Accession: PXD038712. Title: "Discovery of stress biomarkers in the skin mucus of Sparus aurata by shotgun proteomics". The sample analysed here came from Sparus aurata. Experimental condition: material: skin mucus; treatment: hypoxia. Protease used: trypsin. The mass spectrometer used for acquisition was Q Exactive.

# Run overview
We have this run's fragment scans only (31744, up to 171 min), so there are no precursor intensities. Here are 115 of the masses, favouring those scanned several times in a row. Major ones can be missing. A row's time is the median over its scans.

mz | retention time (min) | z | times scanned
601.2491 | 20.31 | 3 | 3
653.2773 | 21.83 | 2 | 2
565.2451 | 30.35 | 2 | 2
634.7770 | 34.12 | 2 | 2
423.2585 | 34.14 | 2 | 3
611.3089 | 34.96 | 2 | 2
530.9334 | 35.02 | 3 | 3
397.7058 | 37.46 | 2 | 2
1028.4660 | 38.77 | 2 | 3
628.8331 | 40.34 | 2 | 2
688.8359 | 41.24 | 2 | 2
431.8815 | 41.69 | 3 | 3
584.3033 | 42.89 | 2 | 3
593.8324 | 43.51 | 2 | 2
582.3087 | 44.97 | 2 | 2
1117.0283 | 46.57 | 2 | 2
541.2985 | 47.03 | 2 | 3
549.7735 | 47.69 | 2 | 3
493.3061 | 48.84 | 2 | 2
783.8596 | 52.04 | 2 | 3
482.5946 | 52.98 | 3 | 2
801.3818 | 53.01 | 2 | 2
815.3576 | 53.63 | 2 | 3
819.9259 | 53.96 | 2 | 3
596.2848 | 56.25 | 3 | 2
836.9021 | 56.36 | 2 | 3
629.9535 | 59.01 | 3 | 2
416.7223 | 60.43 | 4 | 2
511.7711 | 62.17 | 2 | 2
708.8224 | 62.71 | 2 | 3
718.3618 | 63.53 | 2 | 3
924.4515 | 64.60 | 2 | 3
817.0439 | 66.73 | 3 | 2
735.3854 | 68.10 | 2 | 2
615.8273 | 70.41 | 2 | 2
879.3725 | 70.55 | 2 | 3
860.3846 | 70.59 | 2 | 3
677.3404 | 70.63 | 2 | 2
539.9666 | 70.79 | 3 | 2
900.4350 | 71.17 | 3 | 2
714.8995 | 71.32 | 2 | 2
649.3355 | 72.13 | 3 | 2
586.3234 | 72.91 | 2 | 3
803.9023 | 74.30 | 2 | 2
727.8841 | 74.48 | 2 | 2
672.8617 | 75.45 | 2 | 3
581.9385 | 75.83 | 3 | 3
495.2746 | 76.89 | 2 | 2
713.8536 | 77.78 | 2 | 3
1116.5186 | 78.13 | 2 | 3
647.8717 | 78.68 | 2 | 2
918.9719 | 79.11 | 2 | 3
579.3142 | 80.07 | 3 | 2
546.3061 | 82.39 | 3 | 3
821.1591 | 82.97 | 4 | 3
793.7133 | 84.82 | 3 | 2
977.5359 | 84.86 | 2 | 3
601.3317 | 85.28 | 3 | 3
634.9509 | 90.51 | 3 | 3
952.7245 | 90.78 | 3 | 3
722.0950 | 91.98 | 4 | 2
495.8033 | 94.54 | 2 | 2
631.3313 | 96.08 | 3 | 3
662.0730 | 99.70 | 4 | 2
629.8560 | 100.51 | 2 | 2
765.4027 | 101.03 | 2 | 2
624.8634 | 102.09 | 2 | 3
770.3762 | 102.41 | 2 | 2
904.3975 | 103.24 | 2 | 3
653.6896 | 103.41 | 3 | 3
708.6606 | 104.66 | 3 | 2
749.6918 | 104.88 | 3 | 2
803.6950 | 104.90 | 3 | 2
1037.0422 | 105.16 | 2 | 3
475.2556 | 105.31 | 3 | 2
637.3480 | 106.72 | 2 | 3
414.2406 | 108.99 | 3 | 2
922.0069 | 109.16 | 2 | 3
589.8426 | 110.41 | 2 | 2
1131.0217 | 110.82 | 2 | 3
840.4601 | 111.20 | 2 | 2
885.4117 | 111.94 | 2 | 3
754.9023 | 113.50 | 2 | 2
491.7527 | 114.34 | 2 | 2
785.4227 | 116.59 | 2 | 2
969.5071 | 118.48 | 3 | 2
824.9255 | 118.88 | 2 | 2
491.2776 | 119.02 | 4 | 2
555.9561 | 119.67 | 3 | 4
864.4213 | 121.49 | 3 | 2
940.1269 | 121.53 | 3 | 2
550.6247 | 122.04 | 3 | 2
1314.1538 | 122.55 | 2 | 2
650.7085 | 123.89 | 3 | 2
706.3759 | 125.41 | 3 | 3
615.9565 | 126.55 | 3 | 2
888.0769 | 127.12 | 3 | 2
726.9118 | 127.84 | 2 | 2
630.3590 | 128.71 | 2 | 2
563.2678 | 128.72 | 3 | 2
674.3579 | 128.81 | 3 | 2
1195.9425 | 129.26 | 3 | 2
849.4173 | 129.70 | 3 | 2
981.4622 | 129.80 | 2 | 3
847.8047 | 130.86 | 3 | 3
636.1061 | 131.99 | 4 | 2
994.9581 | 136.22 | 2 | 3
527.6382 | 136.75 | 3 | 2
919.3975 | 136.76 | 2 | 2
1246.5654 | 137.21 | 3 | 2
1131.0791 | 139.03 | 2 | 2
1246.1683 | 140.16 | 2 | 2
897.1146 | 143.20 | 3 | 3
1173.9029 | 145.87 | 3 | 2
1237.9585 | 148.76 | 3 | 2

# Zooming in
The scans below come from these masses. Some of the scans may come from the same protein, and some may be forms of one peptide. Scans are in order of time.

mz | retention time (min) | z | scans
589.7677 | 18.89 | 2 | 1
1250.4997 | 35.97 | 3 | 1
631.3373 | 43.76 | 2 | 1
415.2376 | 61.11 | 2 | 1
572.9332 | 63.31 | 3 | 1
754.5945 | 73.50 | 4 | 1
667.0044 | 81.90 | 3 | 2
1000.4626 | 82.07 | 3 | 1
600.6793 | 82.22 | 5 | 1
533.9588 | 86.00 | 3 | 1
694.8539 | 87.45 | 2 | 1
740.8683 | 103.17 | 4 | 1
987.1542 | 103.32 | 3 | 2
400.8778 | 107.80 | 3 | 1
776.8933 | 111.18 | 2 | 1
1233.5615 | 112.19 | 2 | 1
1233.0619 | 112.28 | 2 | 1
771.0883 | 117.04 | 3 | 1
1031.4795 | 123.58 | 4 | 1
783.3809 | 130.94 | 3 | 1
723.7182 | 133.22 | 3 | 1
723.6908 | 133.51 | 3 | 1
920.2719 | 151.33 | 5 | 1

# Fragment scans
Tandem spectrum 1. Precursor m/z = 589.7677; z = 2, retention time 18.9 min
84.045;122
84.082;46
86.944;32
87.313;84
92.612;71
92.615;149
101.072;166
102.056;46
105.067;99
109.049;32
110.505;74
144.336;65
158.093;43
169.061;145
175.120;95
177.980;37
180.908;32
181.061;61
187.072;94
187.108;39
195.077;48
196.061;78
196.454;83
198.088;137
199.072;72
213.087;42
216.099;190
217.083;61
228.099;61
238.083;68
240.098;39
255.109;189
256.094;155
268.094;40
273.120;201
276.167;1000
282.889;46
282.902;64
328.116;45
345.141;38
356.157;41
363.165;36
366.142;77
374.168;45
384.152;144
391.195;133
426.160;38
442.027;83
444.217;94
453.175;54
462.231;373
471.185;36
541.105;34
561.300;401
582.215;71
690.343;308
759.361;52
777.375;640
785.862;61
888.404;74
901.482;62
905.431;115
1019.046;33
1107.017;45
Match: EGSQSEVADTR 99%
Source protein: Gelsolin (GSN, A0A671U3D8)
Ions assigned: 84.045 Imm-E-H2O | 101.072 Imm-Q | 102.056 a1 | 158.093 y1-NH3 | 169.061 b2-H2O | 175.120 y1 | 187.072 b2 | 198.088 internal SQ-H2O | 199.072 internal SE-H2O | 216.099 internal SQ | 217.083 internal SE | 255.109 internal GSQ-H2O | 256.094 b3-H2O | 273.120 internal GSQ | 276.167 y2 | 345.141 internal QSE | 374.168 y3-NH3 | 384.152 b4-H2O | 391.195 y3 | 444.217 y4-H2O | 462.231 y4 | 471.185 b5-H2O | 561.300 y5 | 690.343 y6 | 759.361 y7-H2O | 777.375 y7 | 888.404 y8-NH3 | 905.431 y8

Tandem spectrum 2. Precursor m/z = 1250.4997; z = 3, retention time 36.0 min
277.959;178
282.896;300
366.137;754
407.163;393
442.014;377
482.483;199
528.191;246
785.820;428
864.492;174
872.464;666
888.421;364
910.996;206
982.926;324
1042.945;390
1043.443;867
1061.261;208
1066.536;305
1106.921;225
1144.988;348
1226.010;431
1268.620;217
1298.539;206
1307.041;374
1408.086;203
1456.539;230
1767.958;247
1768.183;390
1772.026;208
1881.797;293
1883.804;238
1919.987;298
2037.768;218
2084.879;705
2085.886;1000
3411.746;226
Match: not identified

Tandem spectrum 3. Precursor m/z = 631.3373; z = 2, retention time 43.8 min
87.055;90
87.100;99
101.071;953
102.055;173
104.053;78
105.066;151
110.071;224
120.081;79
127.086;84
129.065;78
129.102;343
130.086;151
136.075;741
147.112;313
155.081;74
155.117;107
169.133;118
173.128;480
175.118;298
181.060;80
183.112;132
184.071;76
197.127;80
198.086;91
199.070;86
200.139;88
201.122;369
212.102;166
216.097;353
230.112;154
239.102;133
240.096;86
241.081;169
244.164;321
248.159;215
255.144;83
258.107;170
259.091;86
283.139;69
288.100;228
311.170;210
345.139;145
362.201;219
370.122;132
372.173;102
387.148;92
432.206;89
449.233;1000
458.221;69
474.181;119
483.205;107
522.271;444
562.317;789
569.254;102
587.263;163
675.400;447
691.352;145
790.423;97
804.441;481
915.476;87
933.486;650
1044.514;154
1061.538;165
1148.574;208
Match: LSQEEIISNTK 99%
Source protein: Kinesin light chain (klc1b, A0A671W9M0)
Ions assigned: 87.055 Imm-N | 101.071 Imm-Q | 102.055 Imm-E | 129.102 y1-H2O | 130.086 y1-NH3 | 147.112 y1 | 173.128 a2 | 183.112 b2-H2O | 198.086 internal SQ-H2O | 201.122 b2 | 216.097 internal SQ | 230.112 internal QE-CO | 240.096 internal QE-H2O | 241.081 internal EE-H2O | 248.159 y2 | 258.107 internal QE | 259.091 internal EE | 311.170 b3-H2O | 345.139 internal SQE | 362.201 y3 | 372.173 internal EEI | 387.148 internal QEE | 432.206 y4-NH3 | 449.233 y4 | 458.221 b4 | 474.181 internal SQEE | 522.271 y9-H2O++ | 562.317 y5 | 569.254 b5-H2O | 587.263 b5 | 675.400 y6 | 804.441 y7 | 915.476 y8-H2O | 933.486 y8 | 1044.514 y9-NH3 | 1061.538 y9 | 1148.574 y10

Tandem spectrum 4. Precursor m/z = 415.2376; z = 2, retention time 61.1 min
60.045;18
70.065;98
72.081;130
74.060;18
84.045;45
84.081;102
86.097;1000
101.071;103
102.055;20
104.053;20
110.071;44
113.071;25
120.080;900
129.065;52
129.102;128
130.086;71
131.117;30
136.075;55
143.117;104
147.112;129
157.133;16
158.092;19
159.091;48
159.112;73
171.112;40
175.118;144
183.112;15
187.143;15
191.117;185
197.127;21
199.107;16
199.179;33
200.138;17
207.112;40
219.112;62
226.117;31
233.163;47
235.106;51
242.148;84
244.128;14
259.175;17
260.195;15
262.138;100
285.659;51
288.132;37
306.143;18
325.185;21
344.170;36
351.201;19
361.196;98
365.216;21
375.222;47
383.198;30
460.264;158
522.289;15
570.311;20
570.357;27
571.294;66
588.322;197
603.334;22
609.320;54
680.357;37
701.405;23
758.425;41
Match: AGLQVWR 99%
Source protein: Gelsolin (GSN, A0A671U3D8)
Ions assigned: 72.081 Imm-V | 84.045 Imm-Q-NH3 | 86.097 Imm-L/I | 101.071 a2 | 129.065 b2 | 143.117 internal GL-CO | 158.092 y1-NH3 | 159.091 Imm-W | 171.112 internal GL | 175.118 y1 | 242.148 b3 | 344.170 y2-NH3 | 361.196 y2 | 460.264 y3 | 570.311 y4-H2O | 571.294 y4-NH3 | 588.322 y4 | 701.405 y5 | 758.425 y6

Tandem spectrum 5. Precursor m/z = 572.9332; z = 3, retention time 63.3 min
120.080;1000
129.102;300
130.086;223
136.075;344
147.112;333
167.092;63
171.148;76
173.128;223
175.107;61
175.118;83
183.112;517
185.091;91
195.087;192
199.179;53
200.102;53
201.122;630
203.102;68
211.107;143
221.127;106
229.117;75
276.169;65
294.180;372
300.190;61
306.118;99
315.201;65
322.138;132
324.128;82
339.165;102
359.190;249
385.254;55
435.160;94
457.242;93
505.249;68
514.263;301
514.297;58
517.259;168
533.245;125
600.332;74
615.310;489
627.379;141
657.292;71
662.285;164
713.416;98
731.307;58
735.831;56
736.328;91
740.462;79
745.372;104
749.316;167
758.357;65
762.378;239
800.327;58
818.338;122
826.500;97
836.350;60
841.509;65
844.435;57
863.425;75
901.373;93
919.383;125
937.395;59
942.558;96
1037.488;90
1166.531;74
Match: EVQGHESSTFTGYFK 99%
Source protein: Gelsolin (GSN, A0A671U3D8)
Ions assigned: 120.080 Imm-F | 129.102 y1-H2O | 130.086 y1-NH3 | 136.075 Imm-Y | 147.112 y1 | 167.092 internal GH-CO | 195.087 internal GH | 201.122 a2 | 211.107 b2-H2O | 229.117 b2 | 276.169 y2-H2O | 294.180 y2 | 306.118 internal GHE-H2O | 322.138 internal TGY | 324.128 internal GHE | 339.165 b3-H2O | 457.242 y3 | 514.263 y4 | 533.245 b5-H2O | 615.310 y5 | 662.285 b6-H2O | 735.831 y13-H2O++ | 736.328 y13-NH3++ | 749.316 b7-H2O | 762.378 y6 | 836.350 b8-H2O | 863.425 y7 | 937.395 b9-H2O | 1037.488 y9 | 1166.531 y10

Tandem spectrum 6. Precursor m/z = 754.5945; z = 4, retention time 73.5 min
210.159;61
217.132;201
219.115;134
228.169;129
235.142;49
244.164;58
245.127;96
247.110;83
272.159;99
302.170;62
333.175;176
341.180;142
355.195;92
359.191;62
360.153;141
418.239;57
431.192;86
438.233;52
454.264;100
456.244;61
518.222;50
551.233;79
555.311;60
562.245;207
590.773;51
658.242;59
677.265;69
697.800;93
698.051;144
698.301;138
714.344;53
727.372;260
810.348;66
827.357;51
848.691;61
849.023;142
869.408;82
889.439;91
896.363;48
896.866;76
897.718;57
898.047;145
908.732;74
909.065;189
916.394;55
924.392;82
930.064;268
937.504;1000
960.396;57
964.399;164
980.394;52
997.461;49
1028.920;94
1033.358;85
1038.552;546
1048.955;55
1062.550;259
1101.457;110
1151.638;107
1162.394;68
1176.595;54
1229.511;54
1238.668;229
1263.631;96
Match: KVPFDASTLHQSDAM[Oxidation]AAQHGMVDGGDGEK 90%
Source protein: Gelsolin (GSN, A0A671U3D8)
Ions assigned: 210.159 b2-H2O | 228.169 b2 | 302.170 internal STL | 333.175 y3 | 360.153 internal PFD | 431.192 internal PFDA | 518.222 internal PFDAS | 551.233 y11++ | 562.245 y6 | 677.265 y7 | 697.800 y27++++ | 698.051 y27++++ isotope | 698.301 y27++++ 2nd isotope | 727.372 b7-H2O | 810.348 y24+++ | 848.691 y25+++ | 849.023 y25+++ isotope | 896.363 y18++ | 896.866 y18++ isotope | 897.718 y26+++ | 898.047 y26+++ isotope | 930.064 y27+++ | 960.396 y19++ | 964.399 y10 | 1028.920 y20++ | 1101.457 y11 | 1229.511 y12

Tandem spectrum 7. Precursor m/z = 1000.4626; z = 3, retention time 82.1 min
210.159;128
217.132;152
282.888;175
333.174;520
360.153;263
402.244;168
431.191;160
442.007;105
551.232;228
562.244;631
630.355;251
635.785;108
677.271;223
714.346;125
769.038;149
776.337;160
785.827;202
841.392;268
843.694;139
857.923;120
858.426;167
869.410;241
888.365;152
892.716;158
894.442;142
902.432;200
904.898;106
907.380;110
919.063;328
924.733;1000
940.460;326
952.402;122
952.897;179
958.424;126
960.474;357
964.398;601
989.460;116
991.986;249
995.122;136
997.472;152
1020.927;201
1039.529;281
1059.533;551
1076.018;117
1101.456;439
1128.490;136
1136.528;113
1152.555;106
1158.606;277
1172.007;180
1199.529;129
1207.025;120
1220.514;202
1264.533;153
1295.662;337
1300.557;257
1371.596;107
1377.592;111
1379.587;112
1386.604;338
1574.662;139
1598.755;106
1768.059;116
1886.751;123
Against scan 6, this peptide measures about 15.98 Da lighter. Shared peaks include scan 6's y3, y6, y7, y10, y11 and y11++. Moved by the same mass, divided by the ion's charge: that scan's y18++ to 888.365, y19++ to 952.402, y20++ to 1020.927, y27+++ to 924.733.
Match: KVPFDASTLHQSDAMAAQHGMVDGGDGEK 99%
Source protein: Gelsolin (GSN, A0A671U3D8)
Ions assigned: 210.159 b2-H2O | 333.174 y3 | 360.153 internal PFD | 431.191 internal PFDA | 551.232 y11++ | 562.244 y6 | 677.271 y7 | 776.337 y8 | 841.392 b16-H2O++ | 888.365 y18++ | 907.380 y9 | 924.733 y27+++ | 952.402 y19++ | 952.897 y19++ isotope | 964.398 y10 | 1020.927 y20++ | 1101.456 y11 | 1207.025 y24++ | 1264.533 y25++ | 1300.557 y13 | 1371.596 y14 | 1377.592 y27-H2O++ | 1386.604 y27++ | 1886.751 y19-NH3
Likely co-fragmented peptide: GGVASGFQHVVTNDVEVQR, charge 2, m/z 1000.00; its peaks: 402.244 y3 | 630.355 y5 | 940.460 b10 | 960.474 y8 | 1039.529 b11 | 1059.533 y9 | 1158.606 y10 | 1295.662 y11

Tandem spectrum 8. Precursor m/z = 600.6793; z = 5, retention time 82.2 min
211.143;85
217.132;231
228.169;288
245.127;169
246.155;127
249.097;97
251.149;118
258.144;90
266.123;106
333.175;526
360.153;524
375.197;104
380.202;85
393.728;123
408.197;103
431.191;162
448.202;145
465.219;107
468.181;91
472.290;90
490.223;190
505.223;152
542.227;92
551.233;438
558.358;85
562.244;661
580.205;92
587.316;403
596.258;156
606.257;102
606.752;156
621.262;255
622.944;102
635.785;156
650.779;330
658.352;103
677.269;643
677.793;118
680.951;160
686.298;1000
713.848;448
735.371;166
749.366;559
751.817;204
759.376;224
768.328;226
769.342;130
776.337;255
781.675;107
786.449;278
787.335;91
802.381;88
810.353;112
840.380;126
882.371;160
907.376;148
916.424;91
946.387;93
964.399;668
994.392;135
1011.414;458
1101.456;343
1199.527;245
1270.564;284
The same neutral mass as scan 7, in a different charge state and at about the same time. The peaks in common include that scan's y3, y6, y7, y8, y9, y10, y11 and y11++.
Match: KVPFDASTLHQSDAMAAQHGMVDGGDGEK 99%
Source protein: Gelsolin (GSN, A0A671U3D8)
Ions assigned: 211.143 b2-NH3 | 217.132 internal PF-CO | 228.169 b2 | 245.127 internal PF | 251.149 internal LH | 258.144 y2-H2O | 266.123 internal HQ | 333.175 y3 | 360.153 internal PFD | 408.197 internal AAQH | 431.191 internal PFDA | 448.202 y4 | 468.181 internal HQSD | 472.290 b4 | 505.223 y5 | 542.227 y11-H2O++ | 551.233 y11++ | 562.244 y6 | 587.316 b5 | 606.257 y12-H2O++ | 606.752 y12-NH3++ | 650.779 y13++ | 658.352 b6 | 677.269 y7 | 680.951 y20+++ | 686.298 y14++ | 713.848 b13++ | 749.366 b14++ | 751.817 y15++ | 776.337 y8 | 787.335 y16++ | 907.376 y9 | 946.387 y10-H2O | 964.399 y10 | 1101.456 y11

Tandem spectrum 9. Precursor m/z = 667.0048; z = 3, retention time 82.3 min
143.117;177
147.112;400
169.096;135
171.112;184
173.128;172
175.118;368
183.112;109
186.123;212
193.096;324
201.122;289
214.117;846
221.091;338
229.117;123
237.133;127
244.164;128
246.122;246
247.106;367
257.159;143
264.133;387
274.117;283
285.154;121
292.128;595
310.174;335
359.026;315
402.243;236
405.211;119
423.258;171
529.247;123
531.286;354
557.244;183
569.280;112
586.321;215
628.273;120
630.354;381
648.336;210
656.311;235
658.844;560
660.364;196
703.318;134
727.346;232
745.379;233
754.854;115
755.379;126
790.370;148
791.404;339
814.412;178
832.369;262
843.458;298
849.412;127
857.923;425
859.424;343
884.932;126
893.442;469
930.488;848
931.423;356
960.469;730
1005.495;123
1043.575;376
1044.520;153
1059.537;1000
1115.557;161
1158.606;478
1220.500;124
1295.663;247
Match: GGVASGFQHVVTNDVEVQR 99%
Source protein: Gelsolin (GSN, A0A671U3D8)
Ions assigned: 175.118 y1 | 186.123 a3 | 214.117 b3 | 257.159 a4 | 274.117 internal SGF-H2O | 285.154 b4 | 292.128 internal SGF | 402.243 y3 | 531.286 y4 | 630.354 y5 | 648.336 y11++ | 745.379 y6 | 790.370 b16-H2O++ | 814.412 y14++ | 849.412 y15-NH3++ | 857.923 y15++ | 859.424 y7 | 884.932 y16-NH3++ | 893.442 y16++ | 960.469 y8 | 1059.537 y9 | 1158.606 y10 | 1295.663 y11

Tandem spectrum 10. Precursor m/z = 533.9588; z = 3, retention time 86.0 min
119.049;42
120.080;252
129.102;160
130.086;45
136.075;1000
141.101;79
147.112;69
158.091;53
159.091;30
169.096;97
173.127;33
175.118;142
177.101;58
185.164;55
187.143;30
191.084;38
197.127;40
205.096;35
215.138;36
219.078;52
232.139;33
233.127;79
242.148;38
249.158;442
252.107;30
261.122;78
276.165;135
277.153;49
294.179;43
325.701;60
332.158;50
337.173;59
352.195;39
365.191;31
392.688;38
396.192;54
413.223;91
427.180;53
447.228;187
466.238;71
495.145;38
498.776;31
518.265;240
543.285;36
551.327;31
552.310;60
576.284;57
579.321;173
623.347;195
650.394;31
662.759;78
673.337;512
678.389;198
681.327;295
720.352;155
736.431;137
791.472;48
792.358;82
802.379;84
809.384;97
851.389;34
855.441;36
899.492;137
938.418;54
Match: TLHNLVIQYASQGR 99%
Source protein: Kinesin light chain (klc1b, A0A671W9M0)
Ions assigned: 136.075 Imm-Y | 158.091 y1-NH3 | 175.118 y1 | 187.143 a2 | 197.127 b2-H2O | 215.138 b2 | 232.139 y2 | 242.148 internal IQ | 252.107 internal HN | 332.158 y6-H2O++ | 352.195 b3 | 365.191 internal LHN | 396.192 y7-H2O++ | 447.228 y4 | 466.238 b4 | 518.265 y5 | 551.327 a5 | 579.321 b5 | 650.394 a6 | 678.389 b6 | 681.327 y6 | 791.472 b7 | 792.358 y7-NH3 | 809.384 y7

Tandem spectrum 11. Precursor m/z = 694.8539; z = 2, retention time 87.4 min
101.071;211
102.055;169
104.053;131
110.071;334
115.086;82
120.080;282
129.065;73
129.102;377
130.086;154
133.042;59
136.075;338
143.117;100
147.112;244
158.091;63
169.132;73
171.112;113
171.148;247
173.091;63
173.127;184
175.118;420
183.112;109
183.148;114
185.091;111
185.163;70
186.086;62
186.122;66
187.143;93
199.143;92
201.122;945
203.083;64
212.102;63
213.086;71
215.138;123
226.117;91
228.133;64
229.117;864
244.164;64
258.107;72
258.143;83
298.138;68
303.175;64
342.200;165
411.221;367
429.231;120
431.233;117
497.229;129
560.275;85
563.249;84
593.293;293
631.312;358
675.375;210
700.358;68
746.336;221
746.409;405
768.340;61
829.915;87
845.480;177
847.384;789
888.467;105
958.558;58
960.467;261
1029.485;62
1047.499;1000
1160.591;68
Match: DLISITDAEQQR 99%
Source protein: Macrophage mannose receptor 1-like (LOC115589565, A0A671UCE9)
Ions assigned: 101.071 Imm-Q | 102.055 Imm-E | 158.091 y1-NH3 | 175.118 y1 | 187.143 internal IT-CO | 201.122 a2 | 215.138 internal IT | 229.117 b2 | 258.107 internal EQ | 303.175 y2 | 342.200 b3 | 411.221 b4-H2O | 429.231 b4 | 431.233 y3 | 560.275 y4 | 631.312 y5 | 746.336 y6 | 847.384 y7 | 960.467 y8 | 1029.485 y9-H2O | 1047.499 y9 | 1160.591 y10

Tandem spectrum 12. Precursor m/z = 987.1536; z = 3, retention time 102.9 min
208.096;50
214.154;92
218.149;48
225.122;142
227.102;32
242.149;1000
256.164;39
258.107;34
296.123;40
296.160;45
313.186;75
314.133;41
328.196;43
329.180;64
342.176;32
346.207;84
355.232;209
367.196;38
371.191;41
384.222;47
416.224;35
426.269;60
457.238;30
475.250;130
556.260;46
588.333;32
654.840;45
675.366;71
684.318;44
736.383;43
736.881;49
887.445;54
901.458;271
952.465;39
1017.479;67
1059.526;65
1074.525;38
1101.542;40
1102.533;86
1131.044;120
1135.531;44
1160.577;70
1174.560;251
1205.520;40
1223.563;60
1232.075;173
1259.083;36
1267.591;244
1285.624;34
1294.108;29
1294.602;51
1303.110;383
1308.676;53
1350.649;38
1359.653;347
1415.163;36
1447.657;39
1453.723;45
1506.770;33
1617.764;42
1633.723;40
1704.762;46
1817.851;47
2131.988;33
Match: IQIAADSGGLMERPC[Carbamidomethyl]SLTGTPESIEQAK 99%
Source protein: Far upstream element-binding protein 3-like (LOC115581238, A0A671TP45)
Ions assigned: 214.154 a2 | 218.149 y2 | 225.122 b2-NH3 | 227.102 internal PE | 242.149 b2 | 256.164 internal IAA | 258.107 internal EQ | 296.123 internal PES-H2O | 313.186 internal QIA | 314.133 internal PES | 328.196 y3-H2O | 329.180 y3-NH3 | 346.207 y3 | 355.232 b3 | 371.191 internal IEQ | 384.222 internal QIAA | 426.269 b4 | 457.238 y4-H2O | 475.250 y4 | 556.260 internal PESIE | 588.333 y5 | 675.366 y6 | 684.318 internal PESIEQ | 887.445 y16++ | 901.458 y8 | 1017.479 y18++ | 1059.526 y10 | 1102.533 y20++ | 1131.044 y21++ | 1160.577 y11 | 1174.560 y22++ | 1223.563 y23-NH3++ | 1232.075 y23++ | 1259.083 y24-NH3++ | 1267.591 y24++ | 1294.108 y25-H2O++ | 1294.602 y25-NH3++ | 1303.110 y25++ | 1350.649 y26-H2O++ | 1359.653 y26++ | 1415.163 y27-NH3++ | 1617.764 y15

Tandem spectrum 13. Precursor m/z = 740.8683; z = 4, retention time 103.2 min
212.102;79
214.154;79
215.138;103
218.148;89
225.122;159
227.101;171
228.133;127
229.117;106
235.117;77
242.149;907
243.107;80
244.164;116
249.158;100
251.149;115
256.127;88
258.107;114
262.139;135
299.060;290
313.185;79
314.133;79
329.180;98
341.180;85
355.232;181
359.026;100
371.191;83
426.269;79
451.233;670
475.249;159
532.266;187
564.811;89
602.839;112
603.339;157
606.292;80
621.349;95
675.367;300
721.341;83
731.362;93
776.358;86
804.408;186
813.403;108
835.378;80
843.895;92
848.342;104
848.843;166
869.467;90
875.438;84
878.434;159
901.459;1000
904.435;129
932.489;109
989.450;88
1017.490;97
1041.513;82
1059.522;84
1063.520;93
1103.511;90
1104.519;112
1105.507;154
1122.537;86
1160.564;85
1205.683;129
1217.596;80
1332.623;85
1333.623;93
Match: IQIAADSGGLMERPC[Carbamidomethyl]SLTGTPESIEQAK isolated at M+1 90%
Source protein: Far upstream element-binding protein 3-like (LOC115581238, A0A671TP45)
Ions assigned: 214.154 a2 | 215.138 internal LT | 218.148 y2 | 225.122 b2-NH3 | 227.101 internal PE | 228.133 internal GGL | 242.149 b2 | 256.127 internal GTP | 258.107 internal EQ | 313.185 internal QIA | 314.133 internal PES | 329.180 y3-NH3 | 355.232 b3 | 371.191 internal IEQ | 426.269 b4 | 451.233 y8++ | 475.249 y4 | 675.367 y6 | 804.408 y7 | 813.403 b9 | 835.378 b16-NH3++ | 843.895 b16++ | 878.434 y16-H2O++ | 901.459 y8 | 1017.490 y18++ | 1041.513 y10-H2O | 1059.522 y10 | 1122.537 y21-NH3++ | 1160.564 y11

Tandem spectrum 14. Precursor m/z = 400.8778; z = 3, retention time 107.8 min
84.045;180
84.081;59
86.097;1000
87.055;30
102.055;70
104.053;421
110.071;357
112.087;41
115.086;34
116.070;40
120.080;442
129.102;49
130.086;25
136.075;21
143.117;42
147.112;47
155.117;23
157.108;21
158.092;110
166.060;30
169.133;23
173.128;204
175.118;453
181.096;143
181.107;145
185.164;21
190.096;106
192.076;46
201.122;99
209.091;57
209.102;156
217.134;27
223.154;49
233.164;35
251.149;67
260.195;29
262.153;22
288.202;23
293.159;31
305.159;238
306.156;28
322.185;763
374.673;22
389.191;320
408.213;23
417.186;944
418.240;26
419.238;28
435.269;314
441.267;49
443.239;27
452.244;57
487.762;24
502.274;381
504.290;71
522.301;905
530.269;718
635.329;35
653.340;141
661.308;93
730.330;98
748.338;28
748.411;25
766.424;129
Match: EPAHLMSLFR 99%
Source protein: Gelsolin (GSN, A0A671U3D8)
Ions assigned: 84.045 Imm-E-H2O | 86.097 Imm-L/I | 102.055 a1 | 104.053 Imm-M | 110.071 Imm-H | 112.087 Imm-R-NH3 | 120.080 Imm-F | 157.108 y1-H2O | 158.092 y1-NH3 | 173.128 internal SL-CO | 175.118 y1 | 181.107 internal AH-CO | 201.122 internal SL | 209.091 b2-H2O | 209.102 internal AH | 223.154 internal HL-CO | 251.149 internal HL | 305.159 y2-NH3 | 306.156 internal PAH | 322.185 y2 | 374.673 b7-H2O++ | 417.186 b4-H2O | 418.240 y3-NH3 | 419.238 internal PAHL | 435.269 y3 | 443.239 y7-H2O++ | 452.244 y7++ | 487.762 y8++ | 504.290 y4-H2O | 522.301 y4 | 530.269 b5-H2O | 635.329 y5-H2O | 653.340 y5 | 661.308 b6-H2O | 748.338 b7-H2O | 748.411 y6-H2O | 766.424 y6

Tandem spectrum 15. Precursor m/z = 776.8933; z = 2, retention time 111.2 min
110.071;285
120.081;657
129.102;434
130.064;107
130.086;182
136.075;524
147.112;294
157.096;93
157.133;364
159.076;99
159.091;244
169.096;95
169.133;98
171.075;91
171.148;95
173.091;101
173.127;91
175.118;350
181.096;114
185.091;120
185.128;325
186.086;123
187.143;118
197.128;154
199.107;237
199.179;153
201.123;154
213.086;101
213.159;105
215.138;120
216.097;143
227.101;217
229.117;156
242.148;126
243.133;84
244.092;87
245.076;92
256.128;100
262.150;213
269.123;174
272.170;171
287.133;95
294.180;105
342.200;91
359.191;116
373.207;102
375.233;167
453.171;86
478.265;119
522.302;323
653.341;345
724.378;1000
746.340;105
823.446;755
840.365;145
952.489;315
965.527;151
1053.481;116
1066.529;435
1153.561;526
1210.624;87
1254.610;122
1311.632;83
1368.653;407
Match: IAGGTSNEVAMFLSR 99%
Source protein: Epithelial splicing regulatory protein 1 (ESRP1, A0A671UHN3)
Ions assigned: 120.081 Imm-F | 157.133 a2 | 159.076 internal GT | 173.127 internal LS-CO | 175.118 y1 | 185.128 b2 | 186.086 internal AGG | 201.123 internal LS | 216.097 internal GGT | 229.117 internal EV | 242.148 b3 | 244.092 internal NE | 262.150 y2 | 287.133 internal AGGT | 375.233 y3 | 522.302 y4 | 653.341 y5 | 724.378 y6 | 823.446 y7 | 952.489 y8 | 1066.529 y9 | 1153.561 y10 | 1254.610 y11 | 1311.632 y12 | 1368.653 y13

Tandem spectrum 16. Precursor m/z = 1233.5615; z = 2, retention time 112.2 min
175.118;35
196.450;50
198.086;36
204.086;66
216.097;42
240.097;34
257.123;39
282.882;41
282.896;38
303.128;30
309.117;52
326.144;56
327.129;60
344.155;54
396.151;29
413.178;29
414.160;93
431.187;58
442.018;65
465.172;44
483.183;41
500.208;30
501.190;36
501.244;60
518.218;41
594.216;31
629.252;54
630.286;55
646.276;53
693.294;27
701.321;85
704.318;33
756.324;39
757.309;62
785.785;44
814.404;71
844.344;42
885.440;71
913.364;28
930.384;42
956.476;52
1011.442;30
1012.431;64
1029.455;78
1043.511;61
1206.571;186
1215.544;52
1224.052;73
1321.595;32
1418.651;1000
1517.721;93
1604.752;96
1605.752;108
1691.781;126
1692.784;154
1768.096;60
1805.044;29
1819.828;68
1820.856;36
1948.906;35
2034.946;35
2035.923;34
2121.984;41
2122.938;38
Match: QSQSSQQSSVPDYSAALAEYYR isolated at M+1 90%
Source protein: Far upstream element-binding protein 3-like (LOC115581238, A0A671TP45)
Ions assigned: 175.118 y1 | 198.086 b2-H2O | 216.097 b2 | 257.123 internal QQ | 303.128 internal SQS | 326.144 b3-H2O | 327.129 b3-NH3 | 344.155 b3 | 413.178 b4-H2O | 414.160 b4-NH3 | 431.187 b4 | 500.208 b5-H2O | 501.190 b5-NH3 | 501.244 y3 | 518.218 b5 | 629.252 b6-NH3 | 630.286 y4 | 646.276 b6 | 701.321 y5 | 756.324 b7-H2O | 757.309 b7-NH3 | 814.404 y6 | 844.344 b8-NH3 | 885.440 y7 | 930.384 b9-H2O | 956.476 y8 | 1029.455 b10-H2O | 1043.511 y9 | 1206.571 y10 | 1224.052 parent-H2O++ | 1321.595 y11 | 1418.651 y12 | 1517.721 y13 | 1604.752 y14 | 1605.752 y14 isotope | 1691.781 y15 | 1692.784 y15 isotope | 1819.828 y16 | 2034.946 y18

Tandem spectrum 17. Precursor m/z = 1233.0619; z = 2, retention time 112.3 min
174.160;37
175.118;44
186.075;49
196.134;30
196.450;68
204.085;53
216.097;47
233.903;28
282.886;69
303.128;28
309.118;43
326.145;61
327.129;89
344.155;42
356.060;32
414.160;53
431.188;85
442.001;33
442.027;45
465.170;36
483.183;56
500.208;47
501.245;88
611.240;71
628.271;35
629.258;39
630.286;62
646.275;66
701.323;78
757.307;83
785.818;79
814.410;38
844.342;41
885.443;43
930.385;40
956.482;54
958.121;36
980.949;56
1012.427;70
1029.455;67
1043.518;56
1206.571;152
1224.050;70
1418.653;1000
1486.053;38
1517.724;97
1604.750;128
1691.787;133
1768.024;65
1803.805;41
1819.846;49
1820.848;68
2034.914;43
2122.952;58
Match: QSQSSQQSSVPDYSAALAEYYR 99%
Source protein: Far upstream element-binding protein 3-like (LOC115581238, A0A671TP45)
Ions assigned: 175.118 y1 | 216.097 b2 | 303.128 internal SQS | 326.145 b3-H2O | 327.129 b3-NH3 | 344.155 b3 | 414.160 b4-NH3 | 431.188 b4 | 500.208 b5-H2O | 501.245 y3 | 628.271 b6-H2O | 629.258 b6-NH3 | 630.286 y4 | 646.275 b6 | 701.323 y5 | 757.307 b7-NH3 | 814.410 y6 | 844.342 b8-NH3 | 885.443 y7 | 930.385 b9-H2O | 956.482 y8 | 1029.455 b10-H2O | 1043.518 y9 | 1206.571 y10 | 1224.050 parent-H2O++ | 1418.653 y12 | 1517.724 y13 | 1604.750 y14 | 1691.787 y15 | 1819.846 y16 | 1820.848 y16 isotope

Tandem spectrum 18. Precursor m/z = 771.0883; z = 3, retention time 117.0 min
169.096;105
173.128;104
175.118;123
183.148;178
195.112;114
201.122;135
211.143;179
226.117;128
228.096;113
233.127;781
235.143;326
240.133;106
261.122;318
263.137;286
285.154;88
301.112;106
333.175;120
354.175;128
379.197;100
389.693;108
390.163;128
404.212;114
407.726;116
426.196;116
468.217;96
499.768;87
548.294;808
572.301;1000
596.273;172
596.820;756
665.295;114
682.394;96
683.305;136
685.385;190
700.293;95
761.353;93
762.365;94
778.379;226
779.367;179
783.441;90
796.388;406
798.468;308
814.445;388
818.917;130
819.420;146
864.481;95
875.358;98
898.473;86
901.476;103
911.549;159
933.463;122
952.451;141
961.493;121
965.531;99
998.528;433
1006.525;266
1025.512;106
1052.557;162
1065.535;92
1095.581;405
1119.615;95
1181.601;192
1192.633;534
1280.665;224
Match: PQQNQSLPIIPPPSPGPALTMK 99%
Source protein: Splicing factor proline/glutamine-rich (sfpq, A0A671YVS8)
Ions assigned: 169.096 internal PA | 173.128 internal SL-CO | 183.148 internal LP-CO | 195.112 internal PP | 201.122 internal SL | 211.143 internal LP | 226.117 b2 | 261.122 y2-NH3 | 354.175 b3 | 379.197 y3 | 407.726 y8++ | 468.217 b4 | 499.768 y10++ | 548.294 y11++ | 596.273 b5 | 596.820 y12++ | 665.295 b6-H2O | 683.305 b6 | 778.379 b7-H2O | 779.367 b7-NH3 | 796.388 b7 | 814.445 y8 | 901.476 y9 | 998.528 y10 | 1006.525 b9 | 1095.581 y11 | 1119.615 b10 | 1192.633 y12

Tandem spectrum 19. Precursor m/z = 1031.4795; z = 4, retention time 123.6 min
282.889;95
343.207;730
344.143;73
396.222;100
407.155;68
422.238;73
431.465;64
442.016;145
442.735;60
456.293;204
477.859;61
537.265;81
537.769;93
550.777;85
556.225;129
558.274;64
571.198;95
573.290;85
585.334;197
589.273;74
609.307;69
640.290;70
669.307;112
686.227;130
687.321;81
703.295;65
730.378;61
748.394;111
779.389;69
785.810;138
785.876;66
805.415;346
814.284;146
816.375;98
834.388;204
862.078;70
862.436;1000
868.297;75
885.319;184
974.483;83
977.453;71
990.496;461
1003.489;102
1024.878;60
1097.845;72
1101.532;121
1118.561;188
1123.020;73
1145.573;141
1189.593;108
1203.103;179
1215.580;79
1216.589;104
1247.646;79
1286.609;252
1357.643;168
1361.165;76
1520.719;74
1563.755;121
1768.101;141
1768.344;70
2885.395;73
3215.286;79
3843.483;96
Match: ETLDDLFPDDQDDQAPGIQPSHGSAAAAAAQQGGYEIPAR 90%
Source protein: a variant or close relative of Kinesin light chain (klc1b, A0A671W9M0)
Ions assigned: 343.207 y3 | 344.143 internal LDD | 396.222 internal PGIQ | 407.155 internal GGYE | 456.293 y4 | 550.777 y10-H2O++ | 556.225 b5-H2O | 571.198 internal PDDQD | 585.334 y5 | 609.307 y19+++ | 669.307 b6-H2O | 686.227 internal PDDQDD | 687.321 b6 | 730.378 y6-H2O | 748.394 y6 | 805.415 y7 | 816.375 b7-H2O | 834.388 b7 | 862.436 y8 | 990.496 y9 | 1101.532 y10-NH3 | 1118.561 y10 | 1145.573 y24-H2O++ | 1189.593 y11 | 1203.103 y25++

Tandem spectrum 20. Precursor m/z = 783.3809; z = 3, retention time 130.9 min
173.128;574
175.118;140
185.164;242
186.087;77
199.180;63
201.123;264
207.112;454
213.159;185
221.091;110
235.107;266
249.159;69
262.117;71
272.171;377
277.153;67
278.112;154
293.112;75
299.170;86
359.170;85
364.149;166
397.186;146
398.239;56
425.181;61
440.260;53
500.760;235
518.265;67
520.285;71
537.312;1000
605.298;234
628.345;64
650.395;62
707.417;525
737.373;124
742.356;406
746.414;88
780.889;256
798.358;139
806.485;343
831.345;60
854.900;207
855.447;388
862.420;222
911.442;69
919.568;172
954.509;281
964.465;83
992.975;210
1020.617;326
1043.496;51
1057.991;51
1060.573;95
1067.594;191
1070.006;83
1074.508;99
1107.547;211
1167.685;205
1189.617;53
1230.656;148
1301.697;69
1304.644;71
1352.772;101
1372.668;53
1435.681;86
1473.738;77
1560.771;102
Match: SLYGGFYSGDAYLVLHSTQNR 99%
Source protein: Gelsolin (GSN, A0A671U3D8)
Ions assigned: 173.128 a2 | 175.118 y1 | 201.123 b2 | 262.117 internal GGF | 278.112 internal YGG | 425.181 internal YGGF | 518.265 y4 | 605.298 y5 | 737.373 y13++ | 742.356 y6 | 780.889 y14++ | 855.447 y7 | 862.420 y15++ | 954.509 y8 | 964.465 y17++ | 992.975 y18++ | 1067.594 y9 | 1074.508 y19++ | 1230.656 y10 | 1301.697 y11 | 1473.738 y13 | 1560.771 y14

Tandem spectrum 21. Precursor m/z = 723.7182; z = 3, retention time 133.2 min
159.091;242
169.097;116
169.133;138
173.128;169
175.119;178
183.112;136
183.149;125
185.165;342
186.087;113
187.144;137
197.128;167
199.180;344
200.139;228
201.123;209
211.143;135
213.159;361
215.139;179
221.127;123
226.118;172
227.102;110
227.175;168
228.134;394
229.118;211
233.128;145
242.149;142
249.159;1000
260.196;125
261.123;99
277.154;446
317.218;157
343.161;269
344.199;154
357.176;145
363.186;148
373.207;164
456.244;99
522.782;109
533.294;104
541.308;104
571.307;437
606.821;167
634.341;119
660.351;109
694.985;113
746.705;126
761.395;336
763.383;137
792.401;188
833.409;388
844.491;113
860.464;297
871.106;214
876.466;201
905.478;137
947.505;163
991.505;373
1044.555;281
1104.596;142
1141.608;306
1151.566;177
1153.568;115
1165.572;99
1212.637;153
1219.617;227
Match: VLMLTLQNDPPALETGITDK 99%
Source protein: Serine/threonine-protein kinase OSR1 (LOC115570174, A0A671XS61)
Ions assigned: 185.165 a2 | 213.159 b2 | 344.199 b3 | 363.186 y3 | 373.207 internal TGIT | 522.782 y10++ | 533.294 y5 | 571.307 y11++ | 634.341 y6 | 763.383 y7 | 876.466 y8 | 947.505 y9 | 1044.555 y10 | 1141.608 y11

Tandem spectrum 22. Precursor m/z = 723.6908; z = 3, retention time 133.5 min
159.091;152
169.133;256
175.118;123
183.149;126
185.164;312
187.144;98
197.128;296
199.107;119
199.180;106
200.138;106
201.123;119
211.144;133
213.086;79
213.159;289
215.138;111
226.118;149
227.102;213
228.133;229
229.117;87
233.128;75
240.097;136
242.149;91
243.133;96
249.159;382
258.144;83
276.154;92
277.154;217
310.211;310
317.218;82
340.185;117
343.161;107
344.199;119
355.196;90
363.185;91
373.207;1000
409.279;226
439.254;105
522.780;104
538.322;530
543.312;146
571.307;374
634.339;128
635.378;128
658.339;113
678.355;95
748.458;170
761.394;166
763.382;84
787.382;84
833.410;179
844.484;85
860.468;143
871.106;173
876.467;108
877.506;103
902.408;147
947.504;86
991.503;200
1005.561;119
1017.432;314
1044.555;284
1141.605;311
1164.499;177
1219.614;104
Match: PVLVEPLEQFDDEDGLPEK 99%
Source protein: Splicing factor proline/glutamine-rich (sfpq, A0A671YVS8)
Ions assigned: 169.133 a2 | 197.128 b2 | 258.144 y2-H2O | 276.154 y2 | 310.211 b3 | 340.185 internal EPL | 355.196 y3-H2O | 373.207 y3 | 409.279 b4 | 439.254 internal LVEP | 538.322 b5 | 543.312 y5 | 635.378 b6 | 658.339 y6 | 748.458 b7 | 787.382 y7 | 877.506 b8 | 902.408 y8 | 1005.561 b9 | 1017.432 y9 | 1164.499 y10

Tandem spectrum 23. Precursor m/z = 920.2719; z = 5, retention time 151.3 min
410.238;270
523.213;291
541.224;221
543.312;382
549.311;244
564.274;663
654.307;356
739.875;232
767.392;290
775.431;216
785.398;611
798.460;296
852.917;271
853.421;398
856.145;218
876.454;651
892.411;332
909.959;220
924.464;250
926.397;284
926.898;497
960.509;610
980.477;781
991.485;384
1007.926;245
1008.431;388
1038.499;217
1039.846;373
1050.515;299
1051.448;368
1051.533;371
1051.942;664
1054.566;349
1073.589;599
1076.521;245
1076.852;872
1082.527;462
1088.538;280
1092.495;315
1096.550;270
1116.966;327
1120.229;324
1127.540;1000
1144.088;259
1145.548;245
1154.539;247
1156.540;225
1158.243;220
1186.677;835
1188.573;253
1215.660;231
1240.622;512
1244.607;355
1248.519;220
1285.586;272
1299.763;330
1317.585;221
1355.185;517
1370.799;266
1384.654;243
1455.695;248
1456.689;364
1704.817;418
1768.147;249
Match: HAVLQSSEQFIIQMNYPTHTQVQVLPEHGETPLFQQFFK 60%; or none of these 40%
Source protein: Gelsolin (GSN, A0A671U3D8), if the peptide is right
Ions assigned: 549.311 b5 | 564.274 b10++ | 739.875 y12++ | 852.917 y14++ | 853.421 y14++ isotope | 980.477 b9 | 1054.566 y8 | 1127.540 b10 | 1240.622 b11 | 1704.817 y14

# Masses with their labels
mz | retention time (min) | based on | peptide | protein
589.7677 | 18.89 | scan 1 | EGSQSEVADTR | GSN
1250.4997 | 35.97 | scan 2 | unassigned | -
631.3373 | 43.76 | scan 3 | LSQEEIISNTK | klc1b
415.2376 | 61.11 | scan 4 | AGLQVWR | GSN
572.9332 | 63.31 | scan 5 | EVQGHESSTFTGYFK | GSN
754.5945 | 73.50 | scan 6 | KVPFDASTLHQSDAM[Oxidation]AAQHGMVDGGDGEK | GSN
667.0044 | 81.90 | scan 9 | GGVASGFQHVVTNDVEVQR | GSN
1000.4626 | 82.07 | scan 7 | KVPFDASTLHQSDAMAAQHGMVDGGDGEK | GSN
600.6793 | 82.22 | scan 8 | KVPFDASTLHQSDAMAAQHGMVDGGDGEK | GSN
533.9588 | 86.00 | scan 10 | TLHNLVIQYASQGR | klc1b
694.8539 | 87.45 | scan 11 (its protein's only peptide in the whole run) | DLISITDAEQQR | Macrophage mannose receptor 1-like (A0A671UCE9) (rests on one peptide)
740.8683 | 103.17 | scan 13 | IQIAADSGGLMERPC[Carbamidomethyl]SLTGTPESIEQAK isolated at M+1 | Far upstream element-binding protein 3-like (A0A671TP45)
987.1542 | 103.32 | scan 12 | IQIAADSGGLMERPC[Carbamidomethyl]SLTGTPESIEQAK | Far upstream element-binding protein 3-like (A0A671TP45)
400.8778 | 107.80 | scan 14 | EPAHLMSLFR | GSN
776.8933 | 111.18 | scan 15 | IAGGTSNEVAMFLSR | ESRP1
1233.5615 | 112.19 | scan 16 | QSQSSQQSSVPDYSAALAEYYR isolated at M+1 | Far upstream element-binding protein 3-like (A0A671TP45)
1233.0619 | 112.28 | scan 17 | QSQSSQQSSVPDYSAALAEYYR | Far upstream element-binding protein 3-like (A0A671TP45)
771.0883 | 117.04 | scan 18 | PQQNQSLPIIPPPSPGPALTMK | sfpq
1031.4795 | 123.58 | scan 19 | ETLDDLFPDDQDDQAPGIQPSHGSAAAAAAQQGGYEIPAR | a variant or close relative of klc1b
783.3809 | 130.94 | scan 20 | SLYGGFYSGDAYLVLHSTQNR | GSN
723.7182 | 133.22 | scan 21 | VLMLTLQNDPPALETGITDK | Serine/threonine-protein kinase OSR1 (A0A671XS61)
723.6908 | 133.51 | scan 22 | PVLVEPLEQFDDEDGLPEK | sfpq
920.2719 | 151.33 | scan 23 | HAVLQSSEQFIIQMNYPTHTQVQVLPEHGETPLFQQFFK (uncertain) | GSN, if the peptide is right

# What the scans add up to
- Scans 1, 4, 5, 6, 7, 8, 9, 14 and 20: 7 peptides of Gelsolin (GSN, A0A671U3D8). These scans cover residues 67-73, 85-105, 149-163, 171-189, 424-452, 536-545 and 559-569 of its 784 residues. Scan 23 may belong here too.
- Scans 3, 10 and 19: 3 peptides of Kinesin light chain (klc1b, A0A671W9M0) or of its close relatives.
- Scans 12, 13, 16 and 17: 2 peptides of Far upstream element-binding protein 3-like (LOC115581238, A0A671TP45). These scans cover residues 115-142 and 527-548 of its 562 residues.
- Scans 18 and 22: 2 peptides of Splicing factor proline/glutamine-rich (sfpq, A0A671YVS8). These scans cover residues 71-92 and 430-448 of its 676 residues.